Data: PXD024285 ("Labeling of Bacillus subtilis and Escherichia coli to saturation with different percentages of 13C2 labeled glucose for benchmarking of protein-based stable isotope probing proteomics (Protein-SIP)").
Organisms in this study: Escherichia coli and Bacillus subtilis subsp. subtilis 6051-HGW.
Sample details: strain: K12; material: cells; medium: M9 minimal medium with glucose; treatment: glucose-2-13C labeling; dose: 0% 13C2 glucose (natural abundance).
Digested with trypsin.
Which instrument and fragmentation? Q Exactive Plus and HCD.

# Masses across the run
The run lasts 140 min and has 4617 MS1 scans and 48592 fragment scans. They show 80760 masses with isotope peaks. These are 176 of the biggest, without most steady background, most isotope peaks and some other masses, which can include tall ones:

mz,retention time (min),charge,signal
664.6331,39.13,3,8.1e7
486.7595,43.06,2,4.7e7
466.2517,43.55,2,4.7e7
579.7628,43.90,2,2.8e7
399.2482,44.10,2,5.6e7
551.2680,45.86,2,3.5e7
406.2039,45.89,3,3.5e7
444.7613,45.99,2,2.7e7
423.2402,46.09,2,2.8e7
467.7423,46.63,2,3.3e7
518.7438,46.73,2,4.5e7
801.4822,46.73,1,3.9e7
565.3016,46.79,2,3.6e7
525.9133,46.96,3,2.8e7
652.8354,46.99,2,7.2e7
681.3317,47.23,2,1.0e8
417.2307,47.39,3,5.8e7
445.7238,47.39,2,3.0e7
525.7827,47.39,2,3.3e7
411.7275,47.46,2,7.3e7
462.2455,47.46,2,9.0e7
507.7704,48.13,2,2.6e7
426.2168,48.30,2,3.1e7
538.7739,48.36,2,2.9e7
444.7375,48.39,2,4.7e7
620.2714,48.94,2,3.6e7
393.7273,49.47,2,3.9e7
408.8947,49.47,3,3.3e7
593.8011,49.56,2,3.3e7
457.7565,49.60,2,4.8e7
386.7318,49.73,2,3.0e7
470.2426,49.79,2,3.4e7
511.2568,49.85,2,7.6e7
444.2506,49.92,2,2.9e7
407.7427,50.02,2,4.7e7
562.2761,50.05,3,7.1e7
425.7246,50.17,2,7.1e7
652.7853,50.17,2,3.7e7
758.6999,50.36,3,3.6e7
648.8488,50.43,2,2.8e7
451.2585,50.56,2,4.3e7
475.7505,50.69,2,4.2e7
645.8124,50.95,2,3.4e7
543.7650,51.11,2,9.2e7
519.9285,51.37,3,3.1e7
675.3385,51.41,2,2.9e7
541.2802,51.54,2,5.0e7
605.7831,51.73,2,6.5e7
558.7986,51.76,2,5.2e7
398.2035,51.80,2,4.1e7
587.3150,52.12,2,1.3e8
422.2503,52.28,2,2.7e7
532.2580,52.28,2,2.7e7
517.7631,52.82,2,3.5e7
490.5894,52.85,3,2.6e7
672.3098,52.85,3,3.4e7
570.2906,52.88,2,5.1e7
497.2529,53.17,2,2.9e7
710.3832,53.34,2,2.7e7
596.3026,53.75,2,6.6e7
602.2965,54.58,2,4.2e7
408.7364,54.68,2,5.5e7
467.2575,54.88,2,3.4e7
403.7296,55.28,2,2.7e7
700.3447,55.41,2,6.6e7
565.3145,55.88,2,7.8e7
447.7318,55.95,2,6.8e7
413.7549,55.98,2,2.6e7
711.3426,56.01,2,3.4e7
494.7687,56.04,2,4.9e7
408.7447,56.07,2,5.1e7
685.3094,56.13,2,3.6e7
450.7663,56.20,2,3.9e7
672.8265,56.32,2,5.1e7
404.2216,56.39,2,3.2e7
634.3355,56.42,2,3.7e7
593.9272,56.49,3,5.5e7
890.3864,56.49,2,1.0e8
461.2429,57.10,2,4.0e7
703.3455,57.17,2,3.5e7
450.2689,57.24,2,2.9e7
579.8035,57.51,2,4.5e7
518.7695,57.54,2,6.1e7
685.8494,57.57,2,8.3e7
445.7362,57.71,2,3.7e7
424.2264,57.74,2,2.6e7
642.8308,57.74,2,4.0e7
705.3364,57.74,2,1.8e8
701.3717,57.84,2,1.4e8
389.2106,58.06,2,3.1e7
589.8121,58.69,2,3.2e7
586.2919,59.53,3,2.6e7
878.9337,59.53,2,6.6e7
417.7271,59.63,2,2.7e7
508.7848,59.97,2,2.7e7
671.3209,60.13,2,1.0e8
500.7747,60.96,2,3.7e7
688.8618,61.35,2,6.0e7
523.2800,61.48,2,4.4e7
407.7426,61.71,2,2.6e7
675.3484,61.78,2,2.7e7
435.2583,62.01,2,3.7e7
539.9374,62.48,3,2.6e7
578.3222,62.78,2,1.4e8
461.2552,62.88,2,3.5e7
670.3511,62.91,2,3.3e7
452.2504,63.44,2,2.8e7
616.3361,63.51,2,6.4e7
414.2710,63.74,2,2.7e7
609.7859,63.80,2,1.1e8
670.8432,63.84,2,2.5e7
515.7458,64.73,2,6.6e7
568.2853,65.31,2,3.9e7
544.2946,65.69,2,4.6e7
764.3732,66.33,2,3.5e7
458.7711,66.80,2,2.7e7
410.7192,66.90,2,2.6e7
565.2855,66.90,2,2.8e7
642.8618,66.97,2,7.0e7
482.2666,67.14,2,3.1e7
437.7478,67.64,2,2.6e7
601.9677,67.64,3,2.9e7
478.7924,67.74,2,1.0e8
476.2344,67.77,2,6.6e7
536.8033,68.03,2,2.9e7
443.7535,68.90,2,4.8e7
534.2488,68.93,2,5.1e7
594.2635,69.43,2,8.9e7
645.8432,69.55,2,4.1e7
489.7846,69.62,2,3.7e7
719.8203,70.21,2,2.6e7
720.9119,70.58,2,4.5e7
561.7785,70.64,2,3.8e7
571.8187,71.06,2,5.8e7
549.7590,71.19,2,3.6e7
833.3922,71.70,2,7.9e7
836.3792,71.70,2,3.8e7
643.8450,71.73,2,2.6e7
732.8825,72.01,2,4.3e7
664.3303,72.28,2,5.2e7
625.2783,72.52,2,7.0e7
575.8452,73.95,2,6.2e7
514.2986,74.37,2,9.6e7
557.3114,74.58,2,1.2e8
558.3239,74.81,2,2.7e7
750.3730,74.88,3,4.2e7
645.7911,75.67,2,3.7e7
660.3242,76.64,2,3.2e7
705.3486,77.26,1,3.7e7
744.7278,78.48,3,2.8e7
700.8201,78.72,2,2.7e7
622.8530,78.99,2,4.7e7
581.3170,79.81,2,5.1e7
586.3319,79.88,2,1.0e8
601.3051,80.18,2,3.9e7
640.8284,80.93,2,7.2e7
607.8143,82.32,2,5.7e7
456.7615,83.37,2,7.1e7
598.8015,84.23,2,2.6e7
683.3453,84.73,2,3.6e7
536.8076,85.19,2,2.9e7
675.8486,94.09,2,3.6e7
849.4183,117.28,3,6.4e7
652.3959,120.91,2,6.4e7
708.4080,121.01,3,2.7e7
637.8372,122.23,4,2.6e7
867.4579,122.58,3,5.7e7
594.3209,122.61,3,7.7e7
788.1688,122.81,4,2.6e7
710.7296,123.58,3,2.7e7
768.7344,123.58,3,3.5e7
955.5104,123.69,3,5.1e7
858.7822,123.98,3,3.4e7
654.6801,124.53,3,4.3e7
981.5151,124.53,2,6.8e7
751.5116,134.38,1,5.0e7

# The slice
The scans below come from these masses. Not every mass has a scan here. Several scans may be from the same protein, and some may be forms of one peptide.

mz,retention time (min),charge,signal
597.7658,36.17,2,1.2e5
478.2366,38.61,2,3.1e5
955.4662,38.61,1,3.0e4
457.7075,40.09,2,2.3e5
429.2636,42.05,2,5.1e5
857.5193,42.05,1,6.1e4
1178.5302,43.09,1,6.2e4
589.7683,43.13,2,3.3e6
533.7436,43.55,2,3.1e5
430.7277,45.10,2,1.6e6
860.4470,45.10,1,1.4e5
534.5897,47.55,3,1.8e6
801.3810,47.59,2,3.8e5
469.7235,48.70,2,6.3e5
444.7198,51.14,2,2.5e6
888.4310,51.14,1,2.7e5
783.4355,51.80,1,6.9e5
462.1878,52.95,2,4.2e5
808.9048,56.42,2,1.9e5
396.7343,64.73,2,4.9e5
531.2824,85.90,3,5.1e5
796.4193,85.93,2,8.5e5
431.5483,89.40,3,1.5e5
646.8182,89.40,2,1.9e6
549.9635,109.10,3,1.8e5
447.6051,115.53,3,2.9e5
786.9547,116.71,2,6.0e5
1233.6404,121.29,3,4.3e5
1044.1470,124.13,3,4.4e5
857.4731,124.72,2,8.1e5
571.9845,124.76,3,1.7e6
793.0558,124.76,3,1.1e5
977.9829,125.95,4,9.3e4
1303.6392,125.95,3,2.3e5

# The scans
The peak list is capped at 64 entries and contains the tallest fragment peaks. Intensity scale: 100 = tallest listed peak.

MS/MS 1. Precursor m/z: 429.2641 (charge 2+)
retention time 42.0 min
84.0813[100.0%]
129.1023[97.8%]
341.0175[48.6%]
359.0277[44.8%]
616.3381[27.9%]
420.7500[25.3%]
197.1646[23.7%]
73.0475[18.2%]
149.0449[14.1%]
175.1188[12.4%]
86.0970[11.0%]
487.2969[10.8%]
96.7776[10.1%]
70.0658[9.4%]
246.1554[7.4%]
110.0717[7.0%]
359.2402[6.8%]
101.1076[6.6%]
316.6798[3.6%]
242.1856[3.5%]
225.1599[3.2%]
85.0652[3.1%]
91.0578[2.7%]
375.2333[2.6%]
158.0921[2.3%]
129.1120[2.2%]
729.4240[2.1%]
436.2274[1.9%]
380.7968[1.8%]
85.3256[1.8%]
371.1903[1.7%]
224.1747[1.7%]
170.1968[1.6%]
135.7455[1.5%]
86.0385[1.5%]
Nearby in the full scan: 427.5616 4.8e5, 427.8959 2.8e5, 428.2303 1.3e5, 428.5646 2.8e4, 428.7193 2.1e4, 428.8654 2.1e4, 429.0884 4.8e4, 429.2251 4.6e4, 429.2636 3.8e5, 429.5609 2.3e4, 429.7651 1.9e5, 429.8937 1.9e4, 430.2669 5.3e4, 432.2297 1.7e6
Fragment matches: {"y1 +R": 175.12, "y2 +A": 246.16, "y3 +I": 359.24, "y4 +Q": 487.30, "y5 +E": 616.34, "y6 +I": 729.42, "b2 +KI": 242.19, "y1-17": 158.09, "b2-18": 224.17, "b2-17": 225.16, "a1": 101.11, "prec-17^2": 420.75, "int(IEQ)": 371.19, "imm(K-17)": 84.08, "imm(L/I)": 86.10, "imm(R)": 129.11}
Sequence: KIEQIAR
ID confidence: firm
Could also be: none
Source protein: Ubiquinone biosynthesis accessory factor UbiK (ubiK, Q46868)

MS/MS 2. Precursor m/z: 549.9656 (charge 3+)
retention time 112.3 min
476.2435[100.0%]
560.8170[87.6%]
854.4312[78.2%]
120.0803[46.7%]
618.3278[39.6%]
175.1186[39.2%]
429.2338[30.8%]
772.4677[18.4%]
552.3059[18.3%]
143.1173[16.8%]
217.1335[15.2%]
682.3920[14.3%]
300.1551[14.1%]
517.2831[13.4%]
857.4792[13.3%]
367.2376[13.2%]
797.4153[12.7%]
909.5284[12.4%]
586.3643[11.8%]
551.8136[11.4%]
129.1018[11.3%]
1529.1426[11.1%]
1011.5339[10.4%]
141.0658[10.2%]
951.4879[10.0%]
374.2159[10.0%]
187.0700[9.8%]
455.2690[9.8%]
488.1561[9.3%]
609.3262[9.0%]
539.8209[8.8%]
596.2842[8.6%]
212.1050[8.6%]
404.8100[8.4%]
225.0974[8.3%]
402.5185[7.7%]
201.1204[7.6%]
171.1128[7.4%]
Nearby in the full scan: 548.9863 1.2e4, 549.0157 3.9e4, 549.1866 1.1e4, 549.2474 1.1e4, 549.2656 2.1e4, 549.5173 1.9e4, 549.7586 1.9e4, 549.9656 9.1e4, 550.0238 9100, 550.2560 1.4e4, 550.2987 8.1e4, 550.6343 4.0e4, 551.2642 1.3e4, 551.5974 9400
Fragment matches: {"y1 +R": 175.12, "y5": 586.36, "y7 +SV": 772.47, "y8 +H": 909.53, "y8^2": 455.27, "y10^2 +PN": 560.82, "y11^2 +D": 618.33, "b2 +EG": 187.07, "b3 +L": 300.16, "y10-18^2": 551.81, "y10-17^2": 552.31, "y11-18^2": 609.33}
Sequence: EGLIDPNHSVQIGIR
ID confidence: firm
Could also be: none
Source protein: Agmatinase (speB, P60652)

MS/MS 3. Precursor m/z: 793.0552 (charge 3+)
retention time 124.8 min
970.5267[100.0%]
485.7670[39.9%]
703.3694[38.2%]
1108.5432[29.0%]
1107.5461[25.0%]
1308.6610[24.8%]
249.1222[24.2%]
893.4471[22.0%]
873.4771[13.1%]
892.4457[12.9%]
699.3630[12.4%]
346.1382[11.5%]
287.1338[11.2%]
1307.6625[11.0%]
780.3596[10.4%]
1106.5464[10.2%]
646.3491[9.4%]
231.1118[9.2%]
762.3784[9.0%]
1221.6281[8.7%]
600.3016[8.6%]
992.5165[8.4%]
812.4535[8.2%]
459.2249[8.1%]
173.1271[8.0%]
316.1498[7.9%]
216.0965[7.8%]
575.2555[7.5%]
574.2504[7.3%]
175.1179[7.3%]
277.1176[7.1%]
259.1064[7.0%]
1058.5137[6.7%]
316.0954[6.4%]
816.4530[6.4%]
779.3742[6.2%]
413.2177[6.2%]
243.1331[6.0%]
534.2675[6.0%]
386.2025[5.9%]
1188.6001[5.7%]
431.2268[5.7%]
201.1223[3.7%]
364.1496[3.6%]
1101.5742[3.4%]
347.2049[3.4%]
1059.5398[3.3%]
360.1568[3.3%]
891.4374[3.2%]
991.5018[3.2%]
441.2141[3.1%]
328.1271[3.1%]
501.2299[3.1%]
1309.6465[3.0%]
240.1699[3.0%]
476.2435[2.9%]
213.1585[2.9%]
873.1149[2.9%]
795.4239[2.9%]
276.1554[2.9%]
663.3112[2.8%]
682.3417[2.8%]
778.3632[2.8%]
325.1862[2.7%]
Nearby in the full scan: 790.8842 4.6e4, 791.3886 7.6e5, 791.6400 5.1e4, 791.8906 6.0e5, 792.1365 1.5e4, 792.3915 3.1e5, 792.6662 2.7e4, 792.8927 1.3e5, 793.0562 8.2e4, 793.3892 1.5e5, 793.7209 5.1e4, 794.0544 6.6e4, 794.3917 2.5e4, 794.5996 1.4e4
Fragment matches: {"y1 +R": 175.12, "y3 +AT": 347.20, "y4 +E": 476.24, "y6 +GL": 646.35, "y7 +G": 703.37, "y8 +I": 816.45, "y9 +G": 873.48, "y10 +P": 970.53, "y10^2": 485.77, "y11 +M": 1101.57, "y12 +S": 1188.60, "b2 +TN": 216.10, "b3 +A": 287.13, "b4 +V": 386.20, "b5 +D": 501.23, "b6 +V": 600.30, "b7 +V": 699.36, "b8 +L": 812.45, "b10 +MD": 1058.51, "b7-17": 682.34, "b8-17": 795.42, "int(VL)": 213.16, "int(LE)": 243.13, "int(PGIG)": 325.19, "int(LMD)": 360.16, "int(VLMD)": 459.22}
Sequence: TNAVDVVLMDMSMPGIGGLEATR
ID confidence: firm
Could also be: none
Source protein: Response regulator UvrY (uvrY, P0AED5)

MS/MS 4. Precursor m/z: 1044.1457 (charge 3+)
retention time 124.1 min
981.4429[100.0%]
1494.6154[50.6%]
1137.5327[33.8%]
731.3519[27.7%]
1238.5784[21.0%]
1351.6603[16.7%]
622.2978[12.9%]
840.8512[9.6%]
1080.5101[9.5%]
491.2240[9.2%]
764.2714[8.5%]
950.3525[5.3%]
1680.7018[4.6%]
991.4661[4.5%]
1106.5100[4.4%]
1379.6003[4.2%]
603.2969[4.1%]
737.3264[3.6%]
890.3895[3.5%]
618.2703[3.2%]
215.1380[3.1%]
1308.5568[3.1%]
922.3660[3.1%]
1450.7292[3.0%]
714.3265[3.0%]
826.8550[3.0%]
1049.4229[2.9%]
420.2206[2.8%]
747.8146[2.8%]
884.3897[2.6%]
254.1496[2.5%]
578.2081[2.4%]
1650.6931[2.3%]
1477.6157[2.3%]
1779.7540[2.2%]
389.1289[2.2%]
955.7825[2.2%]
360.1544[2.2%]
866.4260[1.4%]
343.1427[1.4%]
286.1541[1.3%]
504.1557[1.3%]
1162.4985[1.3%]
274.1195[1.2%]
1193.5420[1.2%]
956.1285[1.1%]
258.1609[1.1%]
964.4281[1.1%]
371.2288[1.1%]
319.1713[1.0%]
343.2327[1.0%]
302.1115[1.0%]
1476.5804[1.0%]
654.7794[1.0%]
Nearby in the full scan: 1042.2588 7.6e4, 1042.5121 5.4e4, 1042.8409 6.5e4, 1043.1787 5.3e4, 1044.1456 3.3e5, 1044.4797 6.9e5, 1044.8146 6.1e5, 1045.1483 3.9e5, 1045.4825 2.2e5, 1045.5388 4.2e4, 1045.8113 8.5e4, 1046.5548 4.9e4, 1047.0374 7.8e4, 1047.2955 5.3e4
Fragment matches: {"y3 +SGR": 319.17, "y4 +T": 420.22, "y6 +MA": 622.30, "y7 +D": 737.33, "y8 +F": 884.39, "y9 +P": 981.44, "y9^2": 491.22, "y10 +V": 1080.51, "y11 +G": 1137.53, "y12 +T": 1238.58, "y13 +I": 1351.66, "y14 +V": 1450.73, "b5": 603.30, "b6 +Q": 731.35, "b8 +PY": 991.47, "b11 +DSD": 1308.56, "b12 +A": 1379.60, "b13 +D": 1494.62, "b14 +W": 1680.70, "b15 +V": 1779.75, "y7-18^2": 360.15, "y9-17": 964.43, "b6-17": 714.33, "int(IT)": 215.14, "int(GVP)": 254.15, "int(WV-28)": 258.16, "int(DW-28)": 274.12, "int(WV)": 286.15, "int(DW)": 302.11, "int(PMN)": 343.14, "int(VITG)": 371.23, "int(DSDA)": 389.13, "int(PYDSD)": 578.21, "int(PMNFQ)": 618.27}
Sequence: LPMNFQPYDSDADWVITGVPFDMATSGR
ID confidence: good
Could also be: PLMNFQPYDSDADWVITGVPFDMATSGR - speculative
Two adjacent residues could be the other way round.
Source protein: Agmatinase (speB, P60652)

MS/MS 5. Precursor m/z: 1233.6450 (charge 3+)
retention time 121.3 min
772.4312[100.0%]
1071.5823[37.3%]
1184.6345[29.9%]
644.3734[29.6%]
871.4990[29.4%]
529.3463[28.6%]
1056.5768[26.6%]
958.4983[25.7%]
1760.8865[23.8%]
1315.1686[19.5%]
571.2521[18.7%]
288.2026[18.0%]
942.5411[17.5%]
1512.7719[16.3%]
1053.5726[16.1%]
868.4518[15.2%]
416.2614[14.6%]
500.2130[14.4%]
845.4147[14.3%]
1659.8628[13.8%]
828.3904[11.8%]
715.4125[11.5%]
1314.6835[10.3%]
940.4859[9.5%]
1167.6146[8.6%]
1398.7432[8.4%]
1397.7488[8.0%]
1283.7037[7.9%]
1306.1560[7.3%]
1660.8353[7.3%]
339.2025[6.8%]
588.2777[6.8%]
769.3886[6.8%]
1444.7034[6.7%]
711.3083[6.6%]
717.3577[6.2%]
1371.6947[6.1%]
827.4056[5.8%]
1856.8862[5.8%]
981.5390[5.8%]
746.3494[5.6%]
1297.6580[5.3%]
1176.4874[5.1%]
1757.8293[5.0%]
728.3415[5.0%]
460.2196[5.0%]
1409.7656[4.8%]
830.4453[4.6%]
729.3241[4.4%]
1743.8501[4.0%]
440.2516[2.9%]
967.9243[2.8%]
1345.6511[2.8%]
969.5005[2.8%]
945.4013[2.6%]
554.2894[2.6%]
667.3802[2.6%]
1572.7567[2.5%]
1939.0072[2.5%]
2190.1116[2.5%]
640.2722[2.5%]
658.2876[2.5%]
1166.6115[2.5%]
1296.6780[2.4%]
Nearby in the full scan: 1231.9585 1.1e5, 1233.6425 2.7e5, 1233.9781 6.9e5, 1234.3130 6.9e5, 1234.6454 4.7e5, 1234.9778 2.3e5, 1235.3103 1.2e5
Fragment matches: {"y2 +IR": 288.20, "y3 +Q": 416.26, "y4 +L": 529.35, "y5 +D": 644.37, "y6 +A": 715.41, "y7 +G": 772.43, "y8 +V": 871.50, "y9 +A": 942.54, "y10 +N": 1056.58, "y11 +Q": 1184.63, "y12 +V": 1283.70, "y13 +N": 1397.75, "y14 +D": 1512.77, "y15 +F": 1659.86, "y16 +T": 1760.89, "y24^2": 1314.68, "b6": 588.28, "b8 +SA": 746.35, "b9 +V": 845.41, "b10 +I": 958.50, "b11 +L": 1071.58, "b13 +PQ": 1296.68, "b14 +L": 1409.77, "b19": 1939.01, "y11-17": 1167.61, "y16-17": 1743.85, "y24-17^2": 1306.16, "b5-17": 500.21, "b6-17": 571.25, "b7-17": 658.29, "b8-18": 728.34, "b8-17": 729.32, "b9-18": 827.41, "b9-17": 828.39, "b10-18": 940.49, "b11-18": 1053.57, "int(LPQ)": 339.20, "int(PQLT)": 440.25, "y13+i": 1398.74}
Sequence: QYGPAASAVILPQLTSQNVTFDNVQNAVGADLQIR
ID confidence: firm
Could also be: none
Source protein: Formate-dependent phosphoribosylglycinamide formyltransferase (purT, P33221)

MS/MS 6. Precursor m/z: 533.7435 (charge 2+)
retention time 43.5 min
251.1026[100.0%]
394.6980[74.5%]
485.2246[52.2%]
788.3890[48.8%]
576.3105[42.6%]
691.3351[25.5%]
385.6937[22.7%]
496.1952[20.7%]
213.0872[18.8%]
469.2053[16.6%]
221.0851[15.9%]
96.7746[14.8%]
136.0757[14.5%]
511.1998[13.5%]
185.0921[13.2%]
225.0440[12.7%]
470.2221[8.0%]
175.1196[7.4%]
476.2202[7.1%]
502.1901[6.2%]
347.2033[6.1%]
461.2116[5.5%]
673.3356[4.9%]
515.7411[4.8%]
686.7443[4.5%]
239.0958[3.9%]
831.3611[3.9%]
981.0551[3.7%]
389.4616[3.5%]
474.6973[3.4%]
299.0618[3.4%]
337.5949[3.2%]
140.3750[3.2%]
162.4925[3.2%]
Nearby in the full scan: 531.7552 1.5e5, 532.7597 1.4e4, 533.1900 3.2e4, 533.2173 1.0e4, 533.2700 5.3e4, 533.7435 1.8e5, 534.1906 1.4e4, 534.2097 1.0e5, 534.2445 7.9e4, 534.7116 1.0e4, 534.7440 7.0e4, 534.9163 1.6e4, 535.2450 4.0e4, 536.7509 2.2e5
Fragment matches: {"y1 +R": 175.12, "y3 +AT": 347.20, "y5 +TQ": 576.31, "y6 +D": 691.34, "y7 +P": 788.39, "y7^2": 394.70, "y7-18^2": 385.69, "a2": 251.10, "int(PD-28)": 185.09, "int(PD)": 213.09, "imm(Y)": 136.08}
Sequence: DYPDTQATR
ID confidence: firm
Could also be: none
Source protein: Outer membrane protein assembly factor BamD (bamD, P0AC04)

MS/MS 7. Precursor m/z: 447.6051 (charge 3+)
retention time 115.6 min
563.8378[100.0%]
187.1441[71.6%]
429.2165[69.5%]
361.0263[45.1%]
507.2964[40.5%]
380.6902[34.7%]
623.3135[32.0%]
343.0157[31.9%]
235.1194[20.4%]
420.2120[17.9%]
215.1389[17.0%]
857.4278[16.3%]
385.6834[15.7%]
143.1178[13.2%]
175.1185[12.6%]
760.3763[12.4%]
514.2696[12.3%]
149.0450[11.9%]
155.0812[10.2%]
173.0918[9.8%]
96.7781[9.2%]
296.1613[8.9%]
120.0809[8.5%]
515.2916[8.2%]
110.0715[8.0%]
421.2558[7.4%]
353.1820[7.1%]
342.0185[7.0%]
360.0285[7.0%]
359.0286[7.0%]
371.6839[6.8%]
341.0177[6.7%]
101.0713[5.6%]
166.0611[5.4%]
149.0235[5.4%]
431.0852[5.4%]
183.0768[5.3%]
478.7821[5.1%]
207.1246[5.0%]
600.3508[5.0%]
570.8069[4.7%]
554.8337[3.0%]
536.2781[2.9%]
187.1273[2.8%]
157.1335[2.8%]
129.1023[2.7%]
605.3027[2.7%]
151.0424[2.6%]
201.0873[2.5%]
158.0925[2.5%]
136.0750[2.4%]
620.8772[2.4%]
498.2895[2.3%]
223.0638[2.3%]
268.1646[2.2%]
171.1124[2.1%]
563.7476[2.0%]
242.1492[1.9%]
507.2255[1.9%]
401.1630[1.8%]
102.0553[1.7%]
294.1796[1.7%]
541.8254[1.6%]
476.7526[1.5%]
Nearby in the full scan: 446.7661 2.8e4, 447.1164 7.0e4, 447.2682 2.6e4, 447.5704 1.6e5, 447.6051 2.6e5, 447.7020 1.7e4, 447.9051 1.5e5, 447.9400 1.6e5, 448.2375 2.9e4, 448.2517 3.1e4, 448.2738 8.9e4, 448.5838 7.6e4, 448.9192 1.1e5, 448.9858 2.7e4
Fragment matches: {"y1 +R": 175.12, "y5": 515.29, "y9^2": 478.78, "y10^2 +G": 507.30, "y11^2 +L": 563.84, "b2 +TL": 215.14, "y1-17": 158.09, "y10-18^2": 498.29, "y11-18^2": 554.83, "a2": 187.14}
Sequence: TLLGTALRPAATR
ID confidence: good
Could also be: none
Source protein: Formate-dependent phosphoribosylglycinamide formyltransferase (purT, P33221)
Apparently also in the isolation window: EALGLPHSDVFR, 3+, precursor 447.57. Ions: b2 201.09, y3 421.26, y4 536.28, y5 623.31, y6 760.38, y7 857.43

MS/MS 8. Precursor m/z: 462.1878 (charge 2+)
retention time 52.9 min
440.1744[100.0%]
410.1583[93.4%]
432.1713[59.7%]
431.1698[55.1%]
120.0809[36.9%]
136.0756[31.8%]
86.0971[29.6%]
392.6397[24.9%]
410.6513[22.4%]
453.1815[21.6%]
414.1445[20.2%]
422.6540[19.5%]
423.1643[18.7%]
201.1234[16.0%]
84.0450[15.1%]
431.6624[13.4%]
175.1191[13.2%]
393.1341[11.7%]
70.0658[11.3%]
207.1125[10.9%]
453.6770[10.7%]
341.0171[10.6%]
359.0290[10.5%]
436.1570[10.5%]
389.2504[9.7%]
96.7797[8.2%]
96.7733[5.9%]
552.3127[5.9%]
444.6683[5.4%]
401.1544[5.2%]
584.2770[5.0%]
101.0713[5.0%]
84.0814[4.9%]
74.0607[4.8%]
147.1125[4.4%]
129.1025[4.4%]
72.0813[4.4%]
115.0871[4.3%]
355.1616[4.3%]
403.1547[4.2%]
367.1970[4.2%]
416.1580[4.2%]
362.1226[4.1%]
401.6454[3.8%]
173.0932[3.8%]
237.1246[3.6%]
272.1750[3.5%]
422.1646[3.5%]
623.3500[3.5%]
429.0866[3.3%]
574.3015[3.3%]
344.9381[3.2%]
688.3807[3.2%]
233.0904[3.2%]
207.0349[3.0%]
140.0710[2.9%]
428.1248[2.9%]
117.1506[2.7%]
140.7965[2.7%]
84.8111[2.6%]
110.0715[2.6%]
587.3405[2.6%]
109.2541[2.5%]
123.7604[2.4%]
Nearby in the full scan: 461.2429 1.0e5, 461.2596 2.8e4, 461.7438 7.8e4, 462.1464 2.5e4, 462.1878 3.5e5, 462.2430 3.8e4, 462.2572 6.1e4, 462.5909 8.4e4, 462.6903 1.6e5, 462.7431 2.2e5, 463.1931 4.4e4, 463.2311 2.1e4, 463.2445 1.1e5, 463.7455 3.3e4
Fragment matches: no assignments
Sequence: no peptide assigned

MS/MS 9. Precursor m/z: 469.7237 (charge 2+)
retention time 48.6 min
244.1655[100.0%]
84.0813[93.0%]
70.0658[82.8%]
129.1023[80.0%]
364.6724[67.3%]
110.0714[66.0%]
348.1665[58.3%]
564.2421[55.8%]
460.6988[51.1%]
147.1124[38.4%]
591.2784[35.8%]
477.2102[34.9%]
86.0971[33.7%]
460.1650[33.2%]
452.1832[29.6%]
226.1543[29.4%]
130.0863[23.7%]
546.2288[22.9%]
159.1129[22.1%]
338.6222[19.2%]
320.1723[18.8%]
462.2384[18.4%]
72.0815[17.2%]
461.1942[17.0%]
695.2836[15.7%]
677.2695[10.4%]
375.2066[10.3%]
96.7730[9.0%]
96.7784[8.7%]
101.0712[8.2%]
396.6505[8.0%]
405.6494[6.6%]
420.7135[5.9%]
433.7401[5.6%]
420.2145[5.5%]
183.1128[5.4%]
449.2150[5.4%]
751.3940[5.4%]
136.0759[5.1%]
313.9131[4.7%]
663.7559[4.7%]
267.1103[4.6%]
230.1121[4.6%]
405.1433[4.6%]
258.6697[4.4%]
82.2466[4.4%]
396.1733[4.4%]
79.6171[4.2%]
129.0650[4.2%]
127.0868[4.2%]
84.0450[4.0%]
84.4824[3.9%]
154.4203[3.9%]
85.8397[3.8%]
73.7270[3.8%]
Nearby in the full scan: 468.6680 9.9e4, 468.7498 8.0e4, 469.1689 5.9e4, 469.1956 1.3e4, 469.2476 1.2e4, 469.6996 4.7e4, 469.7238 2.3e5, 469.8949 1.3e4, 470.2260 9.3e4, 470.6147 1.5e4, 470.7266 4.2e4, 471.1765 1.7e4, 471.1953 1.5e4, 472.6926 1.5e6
Fragment matches: {"y1 +K": 147.11, "y2 +P": 244.17, "y3 +M": 375.21, "y4 +S": 462.24, "y5 +E": 591.28, "y6^2 +H": 364.67, "b3 +(pyro)-QVH": 348.17, "b4 +E": 477.21, "b5 +S": 564.24, "b6 +M": 695.28, "y1-18": 129.10, "y1-17": 130.09, "y2-18": 226.15, "b5-18": 546.23, "b6-18": 677.27, "a1": 84.05, "a2": 183.11, "a3": 320.17, "a4": 449.22, "int(HE)": 267.11, "imm(P)": 70.07, "imm(V)": 72.08, "imm(K-17)": 84.08, "imm(Q)": 101.07, "imm(H)": 110.07}
Sequence: (pyro)-QVHESMPK
ID confidence: firm
Could also be: none
Source protein: Ubiquinone biosynthesis accessory factor UbiK (ubiK, Q46868)

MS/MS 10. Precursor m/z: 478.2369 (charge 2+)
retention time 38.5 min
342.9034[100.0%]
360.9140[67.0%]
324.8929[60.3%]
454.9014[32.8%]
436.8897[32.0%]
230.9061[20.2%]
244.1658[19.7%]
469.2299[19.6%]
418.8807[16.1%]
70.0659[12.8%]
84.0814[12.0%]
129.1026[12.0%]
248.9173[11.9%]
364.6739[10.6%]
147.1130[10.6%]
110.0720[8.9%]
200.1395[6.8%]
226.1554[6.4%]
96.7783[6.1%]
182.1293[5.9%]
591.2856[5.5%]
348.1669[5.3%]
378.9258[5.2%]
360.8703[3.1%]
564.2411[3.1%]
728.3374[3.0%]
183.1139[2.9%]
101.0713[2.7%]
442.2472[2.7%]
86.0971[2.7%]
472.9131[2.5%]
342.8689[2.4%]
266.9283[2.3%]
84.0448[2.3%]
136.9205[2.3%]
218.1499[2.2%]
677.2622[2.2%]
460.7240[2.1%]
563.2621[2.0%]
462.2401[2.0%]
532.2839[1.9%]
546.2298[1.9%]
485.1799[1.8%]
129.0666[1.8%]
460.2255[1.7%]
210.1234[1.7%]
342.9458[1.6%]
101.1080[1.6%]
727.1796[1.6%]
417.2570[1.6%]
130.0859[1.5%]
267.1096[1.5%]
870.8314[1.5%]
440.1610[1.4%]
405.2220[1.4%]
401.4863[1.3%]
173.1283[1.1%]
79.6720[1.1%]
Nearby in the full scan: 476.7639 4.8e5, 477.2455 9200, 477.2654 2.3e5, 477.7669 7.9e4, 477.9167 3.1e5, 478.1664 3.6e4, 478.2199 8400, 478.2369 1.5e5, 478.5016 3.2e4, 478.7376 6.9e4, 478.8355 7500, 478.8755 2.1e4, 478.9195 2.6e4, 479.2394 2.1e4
Against scan 9, the neutral mass is about 17.03 Da heavier. Recurring here: scan 9's y1, y2, y4, y5 and y6^2.
Fragment matches: {"y1 +K": 147.11, "y2 +P": 244.17, "y4 +SM": 462.24, "y5 +E": 591.29, "y6 +H": 728.34, "y6^2": 364.67, "y1-18": 129.10, "y1-17": 130.09, "y2-18": 226.16, "b2-18": 210.12, "b3-17": 348.17, "b5-18": 563.26, "b5-17": 564.24, "a1": 101.07, "a2": 200.14, "prec-18^2": 469.23, "int(HESM)": 485.18, "imm(P)": 70.07, "imm(E-18)": 84.04, "imm(K-17)": 84.08, "imm(K)": 101.11, "imm(H)": 110.07}
Sequence: QVHESMPK
ID confidence: firm
Could also be: none
Source protein: Ubiquinone biosynthesis accessory factor UbiK (ubiK, Q46868)

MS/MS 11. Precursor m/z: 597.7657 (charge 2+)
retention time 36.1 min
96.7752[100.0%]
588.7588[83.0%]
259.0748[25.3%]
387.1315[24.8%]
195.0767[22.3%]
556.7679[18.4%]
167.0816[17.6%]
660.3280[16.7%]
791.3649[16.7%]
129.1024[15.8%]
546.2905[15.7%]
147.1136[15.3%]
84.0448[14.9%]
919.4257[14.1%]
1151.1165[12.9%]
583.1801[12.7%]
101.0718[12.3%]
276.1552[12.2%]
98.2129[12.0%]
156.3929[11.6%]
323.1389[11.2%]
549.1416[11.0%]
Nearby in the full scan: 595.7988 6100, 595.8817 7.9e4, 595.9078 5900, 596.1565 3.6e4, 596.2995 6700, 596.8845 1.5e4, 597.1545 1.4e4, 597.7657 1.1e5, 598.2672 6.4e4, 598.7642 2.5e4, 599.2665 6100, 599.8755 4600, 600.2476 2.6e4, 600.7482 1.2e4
Fragment matches: {"y1 +K": 147.11, "y2 +E": 276.16, "y5 +AQA": 546.29, "y6 +N": 660.33, "y7 +M": 791.36, "y8 +Q": 919.43, "y1-18": 129.10, "b2-17": 259.07, "b3-17": 387.13, "a1": 101.07, "prec-18^2": 588.76, "imm(E-18)": 84.04}
Sequence: QM(ox)QMNAQAEK
ID confidence: firm
Could also be: none
Source protein: Outer membrane protein assembly factor BamD (bamD, P0AC04)

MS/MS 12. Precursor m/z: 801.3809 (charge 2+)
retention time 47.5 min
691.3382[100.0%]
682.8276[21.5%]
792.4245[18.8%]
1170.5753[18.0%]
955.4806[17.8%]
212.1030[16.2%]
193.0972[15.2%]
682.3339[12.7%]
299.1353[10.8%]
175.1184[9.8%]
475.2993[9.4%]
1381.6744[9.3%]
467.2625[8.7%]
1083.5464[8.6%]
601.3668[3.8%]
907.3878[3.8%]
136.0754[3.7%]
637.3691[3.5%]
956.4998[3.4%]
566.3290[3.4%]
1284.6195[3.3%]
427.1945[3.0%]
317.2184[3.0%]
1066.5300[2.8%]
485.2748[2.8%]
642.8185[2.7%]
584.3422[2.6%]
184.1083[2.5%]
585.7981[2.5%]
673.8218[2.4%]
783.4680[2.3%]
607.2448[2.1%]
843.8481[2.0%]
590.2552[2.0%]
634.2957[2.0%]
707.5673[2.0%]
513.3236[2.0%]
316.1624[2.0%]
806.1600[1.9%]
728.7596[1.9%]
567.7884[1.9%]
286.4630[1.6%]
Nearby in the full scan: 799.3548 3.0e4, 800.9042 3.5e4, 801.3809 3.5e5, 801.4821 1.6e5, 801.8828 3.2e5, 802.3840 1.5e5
Fragment matches: {"y1 +R": 175.12, "y4 +ATK": 475.30, "y7 +TTD": 792.42, "y8 +Y": 955.48, "y9 +Q": 1083.55, "y10 +S": 1170.58, "y10^2": 585.80, "y11 +N": 1284.62, "y11^2": 642.82, "y12 +P": 1381.67, "y12^2": 691.34, "y9-17": 1066.53, "y11-17^2": 634.30, "y12-18^2": 682.33, "y12-17^2": 682.83, "a2": 193.10, "int(PN-28)": 184.11, "int(PN)": 212.10, "int(PNS)": 299.14, "int(PNSQ)": 427.19, "int(PNSQY)": 590.26, "imm(Y)": 136.08}
Sequence: GYPNSQYTTDATKR
ID confidence: firm
Could also be: none
Source protein: Outer membrane protein assembly factor BamD (bamD, P0AC04)

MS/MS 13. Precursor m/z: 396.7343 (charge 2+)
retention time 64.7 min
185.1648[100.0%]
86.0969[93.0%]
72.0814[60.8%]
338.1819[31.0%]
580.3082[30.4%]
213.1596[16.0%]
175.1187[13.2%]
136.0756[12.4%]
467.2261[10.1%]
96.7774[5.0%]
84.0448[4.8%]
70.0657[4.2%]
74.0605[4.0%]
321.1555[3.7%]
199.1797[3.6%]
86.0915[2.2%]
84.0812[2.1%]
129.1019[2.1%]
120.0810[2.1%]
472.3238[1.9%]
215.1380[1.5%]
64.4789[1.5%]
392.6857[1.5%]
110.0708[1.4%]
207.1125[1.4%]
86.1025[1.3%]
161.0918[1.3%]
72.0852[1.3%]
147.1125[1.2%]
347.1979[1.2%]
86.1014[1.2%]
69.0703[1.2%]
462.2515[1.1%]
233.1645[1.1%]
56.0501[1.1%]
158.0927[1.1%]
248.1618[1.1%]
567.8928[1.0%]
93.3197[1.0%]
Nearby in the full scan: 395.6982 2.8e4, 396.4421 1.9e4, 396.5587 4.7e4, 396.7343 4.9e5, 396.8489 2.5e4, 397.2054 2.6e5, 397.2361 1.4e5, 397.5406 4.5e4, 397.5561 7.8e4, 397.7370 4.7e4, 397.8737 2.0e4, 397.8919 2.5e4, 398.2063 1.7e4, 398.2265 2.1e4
Fragment matches: no assignments
Sequence: no confident match

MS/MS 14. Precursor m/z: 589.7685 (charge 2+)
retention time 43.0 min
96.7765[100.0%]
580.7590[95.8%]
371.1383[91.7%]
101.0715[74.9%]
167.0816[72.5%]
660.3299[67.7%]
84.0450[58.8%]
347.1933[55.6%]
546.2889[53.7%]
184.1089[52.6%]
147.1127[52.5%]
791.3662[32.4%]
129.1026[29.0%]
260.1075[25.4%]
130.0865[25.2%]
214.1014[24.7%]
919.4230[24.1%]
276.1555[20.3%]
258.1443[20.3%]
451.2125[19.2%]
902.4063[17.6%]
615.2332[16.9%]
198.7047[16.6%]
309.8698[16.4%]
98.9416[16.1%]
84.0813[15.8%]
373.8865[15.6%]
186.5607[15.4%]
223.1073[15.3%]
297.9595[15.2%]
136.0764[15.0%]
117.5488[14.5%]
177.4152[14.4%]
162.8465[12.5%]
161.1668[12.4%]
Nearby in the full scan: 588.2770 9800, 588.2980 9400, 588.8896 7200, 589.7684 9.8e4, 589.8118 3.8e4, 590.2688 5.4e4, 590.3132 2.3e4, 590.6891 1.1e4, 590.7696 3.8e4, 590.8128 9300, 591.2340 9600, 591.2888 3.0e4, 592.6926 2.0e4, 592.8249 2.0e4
Relative to scan 11, the neutral mass is about 15.99 Da lighter. Recurring here: that scan's y1, y2, y5, y6, y7 and y8.
Fragment matches: {"y1 +K": 147.11, "y2 +E": 276.16, "y3 +A": 347.19, "y5 +AQ": 546.29, "y6 +N": 660.33, "y7 +M": 791.37, "y8 +Q": 919.42, "b2 +QM": 260.11, "y1-18": 129.10, "y1-17": 130.09, "y2-18": 258.14, "y8-17": 902.41, "y8-18^2": 451.21, "b3-17": 371.14, "b5-18": 615.23, "a1": 101.07, "prec-18^2": 580.76, "imm(E-18)": 84.05, "imm(K-17)": 84.08}
Sequence: QMQMNAQAEK
ID confidence: firm
Could also be: none
Source protein: Outer membrane protein assembly factor BamD (bamD, P0AC04)

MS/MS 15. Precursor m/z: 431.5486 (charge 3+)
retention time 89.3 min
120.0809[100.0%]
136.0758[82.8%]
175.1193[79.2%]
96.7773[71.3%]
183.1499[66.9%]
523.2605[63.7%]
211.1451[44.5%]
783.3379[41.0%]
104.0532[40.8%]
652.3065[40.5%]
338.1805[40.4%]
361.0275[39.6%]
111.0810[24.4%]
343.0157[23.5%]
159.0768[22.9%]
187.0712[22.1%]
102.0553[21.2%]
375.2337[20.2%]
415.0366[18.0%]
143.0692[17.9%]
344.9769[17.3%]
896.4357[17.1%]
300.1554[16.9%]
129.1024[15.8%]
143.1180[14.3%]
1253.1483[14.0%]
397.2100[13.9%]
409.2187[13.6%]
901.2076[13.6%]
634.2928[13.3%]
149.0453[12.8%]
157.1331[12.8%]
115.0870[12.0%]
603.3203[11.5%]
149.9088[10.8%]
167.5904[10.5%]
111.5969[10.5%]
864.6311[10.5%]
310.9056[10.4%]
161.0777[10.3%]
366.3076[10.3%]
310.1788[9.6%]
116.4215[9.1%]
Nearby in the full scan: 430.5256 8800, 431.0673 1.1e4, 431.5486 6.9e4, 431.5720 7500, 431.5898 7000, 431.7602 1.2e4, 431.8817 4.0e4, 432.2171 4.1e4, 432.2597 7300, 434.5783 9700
Fragment matches: {"y1 +R": 175.12, "y2 +Y": 338.18, "y3 +A": 409.22, "y4 +N": 523.26, "y5 +E": 652.31, "y6 +M": 783.34, "y7 +L": 896.44, "b2 +DA": 187.07, "b3 +L": 300.16, "b4 +P": 397.21, "y5-18": 634.29, "a2": 159.08, "int(LP-28)": 183.15, "int(LP)": 211.15, "imm(E)": 102.06, "imm(M)": 104.05, "imm(Y)": 136.08}
Sequence: DALPLMENAYR
ID confidence: firm
Could also be: none
Source protein: Outer membrane protein assembly factor BamD (bamD, P0AC04)

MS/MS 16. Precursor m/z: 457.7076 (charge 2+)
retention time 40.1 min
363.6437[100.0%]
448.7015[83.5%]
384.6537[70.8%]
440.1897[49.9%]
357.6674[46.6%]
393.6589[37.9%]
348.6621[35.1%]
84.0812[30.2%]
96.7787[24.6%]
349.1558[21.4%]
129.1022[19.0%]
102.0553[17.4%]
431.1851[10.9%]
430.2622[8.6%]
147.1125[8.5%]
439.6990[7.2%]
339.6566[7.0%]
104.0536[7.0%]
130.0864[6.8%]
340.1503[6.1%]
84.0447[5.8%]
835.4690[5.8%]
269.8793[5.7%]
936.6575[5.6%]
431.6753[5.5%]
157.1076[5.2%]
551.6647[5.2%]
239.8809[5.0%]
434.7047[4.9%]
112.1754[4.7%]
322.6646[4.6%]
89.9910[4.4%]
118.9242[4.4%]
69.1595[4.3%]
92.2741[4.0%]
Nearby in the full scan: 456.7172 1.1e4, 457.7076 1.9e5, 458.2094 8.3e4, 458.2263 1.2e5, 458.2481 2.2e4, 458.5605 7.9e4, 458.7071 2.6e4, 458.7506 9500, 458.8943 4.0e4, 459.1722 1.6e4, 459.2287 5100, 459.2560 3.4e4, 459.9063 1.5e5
Fragment matches: no assignments
Sequence: no reliable match

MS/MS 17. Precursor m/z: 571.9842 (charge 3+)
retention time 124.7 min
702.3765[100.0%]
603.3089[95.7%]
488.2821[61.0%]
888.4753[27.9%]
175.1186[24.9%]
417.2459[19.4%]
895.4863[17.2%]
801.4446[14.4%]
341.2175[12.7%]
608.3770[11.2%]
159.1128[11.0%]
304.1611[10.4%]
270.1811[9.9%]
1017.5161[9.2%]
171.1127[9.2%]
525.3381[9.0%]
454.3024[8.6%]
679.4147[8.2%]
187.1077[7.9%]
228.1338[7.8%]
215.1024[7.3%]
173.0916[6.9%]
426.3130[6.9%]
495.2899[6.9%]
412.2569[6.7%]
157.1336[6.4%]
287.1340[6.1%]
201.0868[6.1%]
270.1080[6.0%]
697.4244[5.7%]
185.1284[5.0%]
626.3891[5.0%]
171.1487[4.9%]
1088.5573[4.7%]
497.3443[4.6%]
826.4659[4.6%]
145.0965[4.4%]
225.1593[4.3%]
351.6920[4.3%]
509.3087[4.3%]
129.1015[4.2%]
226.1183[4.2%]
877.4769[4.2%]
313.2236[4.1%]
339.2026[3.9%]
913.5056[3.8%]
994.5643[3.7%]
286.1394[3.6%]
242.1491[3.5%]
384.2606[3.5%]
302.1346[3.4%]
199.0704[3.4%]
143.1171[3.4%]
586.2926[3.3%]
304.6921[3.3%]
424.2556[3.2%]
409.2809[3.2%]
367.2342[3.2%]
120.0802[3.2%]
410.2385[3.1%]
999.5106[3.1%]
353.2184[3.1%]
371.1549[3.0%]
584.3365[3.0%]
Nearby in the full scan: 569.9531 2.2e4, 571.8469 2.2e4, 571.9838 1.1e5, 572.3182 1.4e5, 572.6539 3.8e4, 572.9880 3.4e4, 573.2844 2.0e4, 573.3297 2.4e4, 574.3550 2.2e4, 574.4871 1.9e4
Fragment matches: {"y1 +R": 175.12, "y2 +E": 304.16, "y3 +I": 417.25, "y4 +A": 488.28, "y5 +D": 603.31, "y6 +V": 702.38, "y6^2": 351.69, "y7 +V": 801.44, "y8 +S": 888.48, "y9 +E": 1017.52, "y10 +A": 1088.56, "b2 +LG": 171.11, "b3 +V": 270.18, "b4 +A": 341.22, "b5 +L": 454.30, "b6 +A": 525.34, "b7 +T": 626.39, "b8 +A": 697.42, "b9 +E": 826.47, "b10 +S": 913.51, "y2-17": 287.13, "y9-18": 999.51, "b7-18": 608.38, "b8-18": 679.41, "b10-18": 895.49, "b11-18": 994.56, "a2": 143.12, "a4": 313.22, "a6": 497.34, "int(AT-28)": 145.10, "int(AL-28)": 157.13, "int(SV-28)": 159.11, "int(AT)": 173.09, "int(AL)": 185.13, "int(SV)": 187.11, "int(AE)": 201.09, "int(VD)": 215.10, "int(GVA)": 228.13, "int(VDA)": 286.14, "int(TAE)": 302.13}
Sequence: LGVALATAESVVDAIER
ID confidence: firm
Could also be: none
Source protein: Formate-dependent phosphoribosylglycinamide formyltransferase (purT, P33221)

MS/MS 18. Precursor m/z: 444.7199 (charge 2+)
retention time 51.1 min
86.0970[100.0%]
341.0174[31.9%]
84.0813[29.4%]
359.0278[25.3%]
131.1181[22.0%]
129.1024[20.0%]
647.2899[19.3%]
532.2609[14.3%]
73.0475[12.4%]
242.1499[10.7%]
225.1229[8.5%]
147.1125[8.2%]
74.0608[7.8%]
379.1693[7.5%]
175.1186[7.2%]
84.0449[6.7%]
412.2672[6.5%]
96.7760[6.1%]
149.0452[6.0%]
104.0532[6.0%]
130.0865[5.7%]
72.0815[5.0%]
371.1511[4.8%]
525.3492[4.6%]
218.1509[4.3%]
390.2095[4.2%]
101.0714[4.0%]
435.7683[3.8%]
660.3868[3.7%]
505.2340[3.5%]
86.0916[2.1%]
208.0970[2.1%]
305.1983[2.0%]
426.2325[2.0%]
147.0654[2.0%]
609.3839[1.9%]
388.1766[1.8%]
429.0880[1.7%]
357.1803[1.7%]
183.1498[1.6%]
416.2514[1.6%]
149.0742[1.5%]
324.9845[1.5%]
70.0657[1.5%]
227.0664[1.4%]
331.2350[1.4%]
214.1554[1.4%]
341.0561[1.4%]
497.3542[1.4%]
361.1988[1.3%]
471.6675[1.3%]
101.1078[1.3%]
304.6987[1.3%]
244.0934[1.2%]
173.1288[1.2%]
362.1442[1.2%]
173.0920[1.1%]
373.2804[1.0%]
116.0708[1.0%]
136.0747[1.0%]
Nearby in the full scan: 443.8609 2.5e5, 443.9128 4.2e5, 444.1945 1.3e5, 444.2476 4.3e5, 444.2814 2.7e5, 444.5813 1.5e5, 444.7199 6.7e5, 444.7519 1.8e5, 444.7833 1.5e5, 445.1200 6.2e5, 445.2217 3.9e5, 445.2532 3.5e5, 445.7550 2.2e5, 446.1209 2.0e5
Fragment matches: {"y1 +R": 175.12, "y2 +W": 361.20, "y4 +GN": 532.26, "y5 +D": 647.29, "y6^2 +Q": 388.18, "b2 +LQ": 242.15, "b3 +D": 357.18, "y6-18^2": 379.17, "b2-17": 225.12, "a2": 214.16, "imm(Q-17)": 84.04, "imm(L/I)": 86.10, "imm(Q)": 101.07}
Sequence: LQDGNWR
ID confidence: firm
Could also be: none
Source protein: Outer membrane protein assembly factor BamD (bamD, P0AC04)
Apparently also in the isolation window: RLAAITAQDSQR, 3+, precursor 443.91. Ions: y3 390.21, b4 412.27, y4 505.23, b5 525.35

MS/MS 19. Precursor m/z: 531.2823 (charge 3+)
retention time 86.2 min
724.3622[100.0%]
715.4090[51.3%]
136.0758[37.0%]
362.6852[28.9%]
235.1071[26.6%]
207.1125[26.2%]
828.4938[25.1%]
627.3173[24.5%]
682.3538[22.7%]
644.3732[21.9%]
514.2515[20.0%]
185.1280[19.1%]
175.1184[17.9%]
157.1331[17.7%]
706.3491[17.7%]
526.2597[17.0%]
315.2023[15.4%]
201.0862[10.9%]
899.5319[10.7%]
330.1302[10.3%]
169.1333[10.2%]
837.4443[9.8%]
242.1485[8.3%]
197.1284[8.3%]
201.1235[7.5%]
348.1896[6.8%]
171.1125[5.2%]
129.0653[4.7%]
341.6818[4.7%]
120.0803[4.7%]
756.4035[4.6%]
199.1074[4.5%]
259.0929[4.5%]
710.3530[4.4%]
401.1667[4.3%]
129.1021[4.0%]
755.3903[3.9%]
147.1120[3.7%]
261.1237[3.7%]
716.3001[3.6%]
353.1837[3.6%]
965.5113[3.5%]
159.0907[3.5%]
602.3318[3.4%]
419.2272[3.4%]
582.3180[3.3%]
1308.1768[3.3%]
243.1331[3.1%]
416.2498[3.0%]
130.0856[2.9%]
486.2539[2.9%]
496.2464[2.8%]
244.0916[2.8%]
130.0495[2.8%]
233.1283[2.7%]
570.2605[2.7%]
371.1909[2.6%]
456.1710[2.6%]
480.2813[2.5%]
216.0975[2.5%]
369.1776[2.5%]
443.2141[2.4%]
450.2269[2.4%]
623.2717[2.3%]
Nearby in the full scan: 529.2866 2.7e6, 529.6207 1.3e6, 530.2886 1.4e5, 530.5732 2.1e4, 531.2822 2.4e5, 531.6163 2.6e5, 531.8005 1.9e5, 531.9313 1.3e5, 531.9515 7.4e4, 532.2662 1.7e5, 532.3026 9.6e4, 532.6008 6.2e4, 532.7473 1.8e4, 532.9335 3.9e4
Fragment matches: {"y1 +R": 175.12, "y4 +STY": 526.26, "y5 +T": 627.32, "y6 +P": 724.36, "y6^2": 362.69, "y7 +L": 837.44, "y7^2": 419.23, "b2 +LA": 185.13, "b5 +AEE": 514.25, "b7 +LQ": 755.39, "y6-18": 706.35, "b5-18": 496.25, "a2": 157.13, "a5": 486.25, "int(PT-28)": 171.11, "int(PT)": 199.11, "int(AE)": 201.09, "int(LQ)": 242.15, "int(EL)": 243.13, "int(EE)": 259.09, "int(AEE)": 330.13, "int(ELQ-18)": 353.18, "int(ELQ)": 371.19, "int(AAEE)": 401.17, "int(AEEL)": 443.21, "imm(Y)": 136.08}
Sequence: LAAEELQLPTSTYR
ID confidence: firm
Could also be: none
Source protein: Formate-dependent phosphoribosylglycinamide formyltransferase (purT, P33221)

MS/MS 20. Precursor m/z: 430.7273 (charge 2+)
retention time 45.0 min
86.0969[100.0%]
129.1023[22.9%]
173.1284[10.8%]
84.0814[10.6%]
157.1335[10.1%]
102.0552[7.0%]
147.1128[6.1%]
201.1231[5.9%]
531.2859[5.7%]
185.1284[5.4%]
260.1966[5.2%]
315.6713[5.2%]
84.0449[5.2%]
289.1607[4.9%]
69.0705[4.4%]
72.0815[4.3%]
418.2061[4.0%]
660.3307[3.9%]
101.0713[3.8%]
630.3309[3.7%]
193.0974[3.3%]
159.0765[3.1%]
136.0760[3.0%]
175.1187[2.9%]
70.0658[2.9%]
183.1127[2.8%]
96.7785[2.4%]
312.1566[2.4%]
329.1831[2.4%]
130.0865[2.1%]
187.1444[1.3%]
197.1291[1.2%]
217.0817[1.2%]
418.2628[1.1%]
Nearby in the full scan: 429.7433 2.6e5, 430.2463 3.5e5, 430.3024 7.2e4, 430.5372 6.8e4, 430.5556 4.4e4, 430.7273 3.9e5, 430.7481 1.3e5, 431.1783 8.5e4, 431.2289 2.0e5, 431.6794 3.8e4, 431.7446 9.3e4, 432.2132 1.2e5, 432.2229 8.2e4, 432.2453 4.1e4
Fragment matches: {"y1 +R": 175.12, "y2 +N": 289.16, "y3 +E": 418.21, "y4 +L": 531.29, "y5 +E": 660.33, "b2 +IS": 201.12, "b2-18": 183.11, "b3-18": 312.16, "a2": 173.13, "int(SE)": 217.08, "imm(E-18)": 84.04, "imm(L/I)": 86.10, "imm(E)": 102.06}
Sequence: ISELENR
ID confidence: firm
Could also be: none
Source protein: Ubiquinone biosynthesis accessory factor UbiK (ubiK, Q46868)

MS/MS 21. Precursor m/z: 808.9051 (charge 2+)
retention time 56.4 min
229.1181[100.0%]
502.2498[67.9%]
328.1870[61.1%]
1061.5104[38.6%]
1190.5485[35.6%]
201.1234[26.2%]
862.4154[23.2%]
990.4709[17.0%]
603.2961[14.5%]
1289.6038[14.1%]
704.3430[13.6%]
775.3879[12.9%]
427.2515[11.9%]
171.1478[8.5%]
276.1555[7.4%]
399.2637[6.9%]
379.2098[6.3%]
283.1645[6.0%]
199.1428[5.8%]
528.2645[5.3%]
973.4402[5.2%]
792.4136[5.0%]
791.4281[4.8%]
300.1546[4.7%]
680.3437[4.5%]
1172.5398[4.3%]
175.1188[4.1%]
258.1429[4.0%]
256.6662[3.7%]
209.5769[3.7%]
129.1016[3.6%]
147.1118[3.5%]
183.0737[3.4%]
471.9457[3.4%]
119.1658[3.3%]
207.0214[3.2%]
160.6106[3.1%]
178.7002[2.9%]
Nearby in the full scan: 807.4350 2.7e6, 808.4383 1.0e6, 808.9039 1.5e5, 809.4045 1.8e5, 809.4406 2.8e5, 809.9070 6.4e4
Fragment matches: {"y1 +K": 147.11, "y2 +E": 276.16, "y4 +PE": 502.25, "y5 +T": 603.30, "y6 +T": 704.34, "y7 +A": 775.39, "y8 +S": 862.42, "y9 +Q": 990.47, "y10 +A": 1061.51, "y11 +E": 1190.55, "y12 +V": 1289.60, "b2 +VE": 229.12, "b3 +V": 328.19, "b4 +V": 427.25, "y1-18": 129.10, "y2-18": 258.14, "y9-17": 973.44, "y11-18": 1172.54, "a2": 201.12, "int(VV-28)": 171.15, "int(VV)": 199.14, "int(VEA)": 300.15}
Sequence: VEVVEAQSATTPEEK
ID confidence: firm
Could also be: none
Source protein: Multidrug resistance protein MdtA (mdtA, Q8X7J5)

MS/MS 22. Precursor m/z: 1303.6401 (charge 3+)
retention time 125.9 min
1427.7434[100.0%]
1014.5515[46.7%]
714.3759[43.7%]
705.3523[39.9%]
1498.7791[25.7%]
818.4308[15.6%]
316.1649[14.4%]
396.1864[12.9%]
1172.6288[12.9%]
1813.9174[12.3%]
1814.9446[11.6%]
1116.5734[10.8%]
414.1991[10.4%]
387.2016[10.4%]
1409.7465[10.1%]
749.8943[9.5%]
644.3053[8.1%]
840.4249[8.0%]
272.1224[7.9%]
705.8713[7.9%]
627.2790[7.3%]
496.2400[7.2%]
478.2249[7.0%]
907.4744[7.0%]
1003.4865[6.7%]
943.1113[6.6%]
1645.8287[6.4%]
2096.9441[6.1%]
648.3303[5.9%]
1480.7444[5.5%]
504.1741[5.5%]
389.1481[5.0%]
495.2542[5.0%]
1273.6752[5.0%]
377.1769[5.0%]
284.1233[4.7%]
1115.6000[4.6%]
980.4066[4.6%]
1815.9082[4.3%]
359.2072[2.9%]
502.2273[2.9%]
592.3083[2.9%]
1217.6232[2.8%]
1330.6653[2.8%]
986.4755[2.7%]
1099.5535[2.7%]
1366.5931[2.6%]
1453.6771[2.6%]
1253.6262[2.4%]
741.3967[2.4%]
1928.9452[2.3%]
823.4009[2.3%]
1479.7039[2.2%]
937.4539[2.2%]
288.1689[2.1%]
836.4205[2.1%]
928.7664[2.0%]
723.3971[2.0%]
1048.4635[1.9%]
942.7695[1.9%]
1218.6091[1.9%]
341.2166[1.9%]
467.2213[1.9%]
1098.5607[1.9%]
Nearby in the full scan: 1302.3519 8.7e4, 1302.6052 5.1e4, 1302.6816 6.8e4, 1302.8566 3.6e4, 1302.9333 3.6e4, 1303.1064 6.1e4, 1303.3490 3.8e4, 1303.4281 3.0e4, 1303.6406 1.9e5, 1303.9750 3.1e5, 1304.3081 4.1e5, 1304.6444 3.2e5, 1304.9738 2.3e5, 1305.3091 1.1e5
Fragment matches: {"y3 +SDR": 377.18, "y4 +T": 478.22, "y6 +GL": 648.33, "y7 +G": 705.35, "y8 +I": 818.43, "y10 +PV": 1014.55, "y11 +T": 1115.60, "y12 +G": 1172.63, "y13 +T": 1273.68, "y15 +PG": 1427.74, "y15^2": 714.38, "y16 +A": 1498.78, "y16^2": 749.89, "y17 +F": 1645.83, "y19 +PA": 1813.92, "y19^2": 907.47, "y20 +D": 1928.95, "b3 +QIV": 341.22, "b6 +GDM": 644.31, "b8 +PV": 840.42, "b9 +Y": 1003.49, "b10 +L": 1116.57, "b11 +T": 1217.62, "b13 +FD": 1479.70, "y15-18": 1409.75, "y15-17^2": 705.87, "b5-18": 495.25, "b5-17": 496.24, "b6-17": 627.28, "b8-17": 823.40, "b10-18": 1098.56, "b10-17": 1099.55, "int(VGD)": 272.12, "int(DPA)": 284.12, "int(PAF)": 316.16, "int(PAFA)": 387.20, "int(IDC(cam))": 389.15, "int(PGTGT)": 414.20, "int(IDC(cam)L)": 502.23, "int(DIDC(cam))": 504.17}
Sequence: QIVGDMPVYLTFDIDC(cam)LDPAFAPGTGTPVIGGLTSDR
ID confidence: firm
Could also be: none
Source protein: Agmatinase (speB, P60652)

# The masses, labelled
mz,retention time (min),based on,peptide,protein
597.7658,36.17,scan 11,QM(ox)QMNAQAEK,bamD
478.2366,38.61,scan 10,QVHESMPK,ubiK
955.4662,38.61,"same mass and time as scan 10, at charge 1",QVHESMPK,ubiK
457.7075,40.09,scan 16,unlabelled,-
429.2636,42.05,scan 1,KIEQIAR,ubiK
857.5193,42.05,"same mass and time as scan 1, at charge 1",KIEQIAR,ubiK
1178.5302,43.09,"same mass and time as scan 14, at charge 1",QMQMNAQAEK,bamD
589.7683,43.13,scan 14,QMQMNAQAEK,bamD
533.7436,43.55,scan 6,DYPDTQATR,bamD
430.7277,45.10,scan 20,ISELENR,ubiK
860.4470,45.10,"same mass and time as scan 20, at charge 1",ISELENR,ubiK
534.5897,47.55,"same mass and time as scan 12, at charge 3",GYPNSQYTTDATKR,bamD
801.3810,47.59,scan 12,GYPNSQYTTDATKR,bamD
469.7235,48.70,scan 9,(pyro)-QVHESMPK,ubiK
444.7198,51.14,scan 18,LQDGNWR,bamD
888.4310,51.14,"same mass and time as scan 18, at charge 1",LQDGNWR,bamD
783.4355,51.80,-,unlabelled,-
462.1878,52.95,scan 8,unlabelled,-
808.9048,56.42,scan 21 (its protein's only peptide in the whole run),VEVVEAQSATTPEEK,mdtA (rests on one peptide)
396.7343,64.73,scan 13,unlabelled,-
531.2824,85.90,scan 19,LAAEELQLPTSTYR,purT
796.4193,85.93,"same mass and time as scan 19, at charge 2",LAAEELQLPTSTYR,purT
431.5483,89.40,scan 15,DALPLMENAYR,bamD
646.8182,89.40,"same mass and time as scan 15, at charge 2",DALPLMENAYR,bamD
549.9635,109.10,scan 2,EGLIDPNHSVQIGIR,speB
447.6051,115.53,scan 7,TLLGTALRPAATR,purT
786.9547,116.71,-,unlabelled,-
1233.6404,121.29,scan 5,QYGPAASAVILPQLTSQNVTFDNVQNAVGADLQIR,purT
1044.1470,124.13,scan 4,LPMNFQPYDSDADWVITGVPFDMATSGR,speB
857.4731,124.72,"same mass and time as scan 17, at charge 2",LGVALATAESVVDAIER,purT
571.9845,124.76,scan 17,LGVALATAESVVDAIER,purT
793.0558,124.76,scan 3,TNAVDVVLMDMSMPGIGGLEATR,uvrY
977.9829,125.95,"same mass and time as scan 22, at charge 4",QIVGDMPVYLTFDIDC(cam)LDPAFAPGTGTPVIGGLTSDR,speB
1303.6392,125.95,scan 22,QIVGDMPVYLTFDIDC(cam)LDPAFAPGTGTPVIGGLTSDR,speB

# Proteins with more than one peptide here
- Scans 1, 9, 10 and 20: 3 peptides of Ubiquinone biosynthesis accessory factor UbiK (ubiK, Q46868). These scans cover residues 6-20 and 73-79 of its 96 residues.
- Scans 2, 4 and 22: 3 peptides of Agmatinase (speB, P60652). These scans cover residues 22-49, 173-187 and 218-254 of its 306 residues.
- Scans 5, 7, 17 and 19: 4 peptides of Formate-dependent phosphoribosylglycinamide formyltransferase (purT, P33221). These scans cover residues 2-14, 120-133, 317-351 and 364-380 of its 392 residues.
- Scans 6, 11, 12, 14, 15 and 18: 5 peptides of Outer membrane protein assembly factor BamD (bamD, P0AC04). These scans cover residues 43-49, 153-166 and 204-233 of its 245 residues.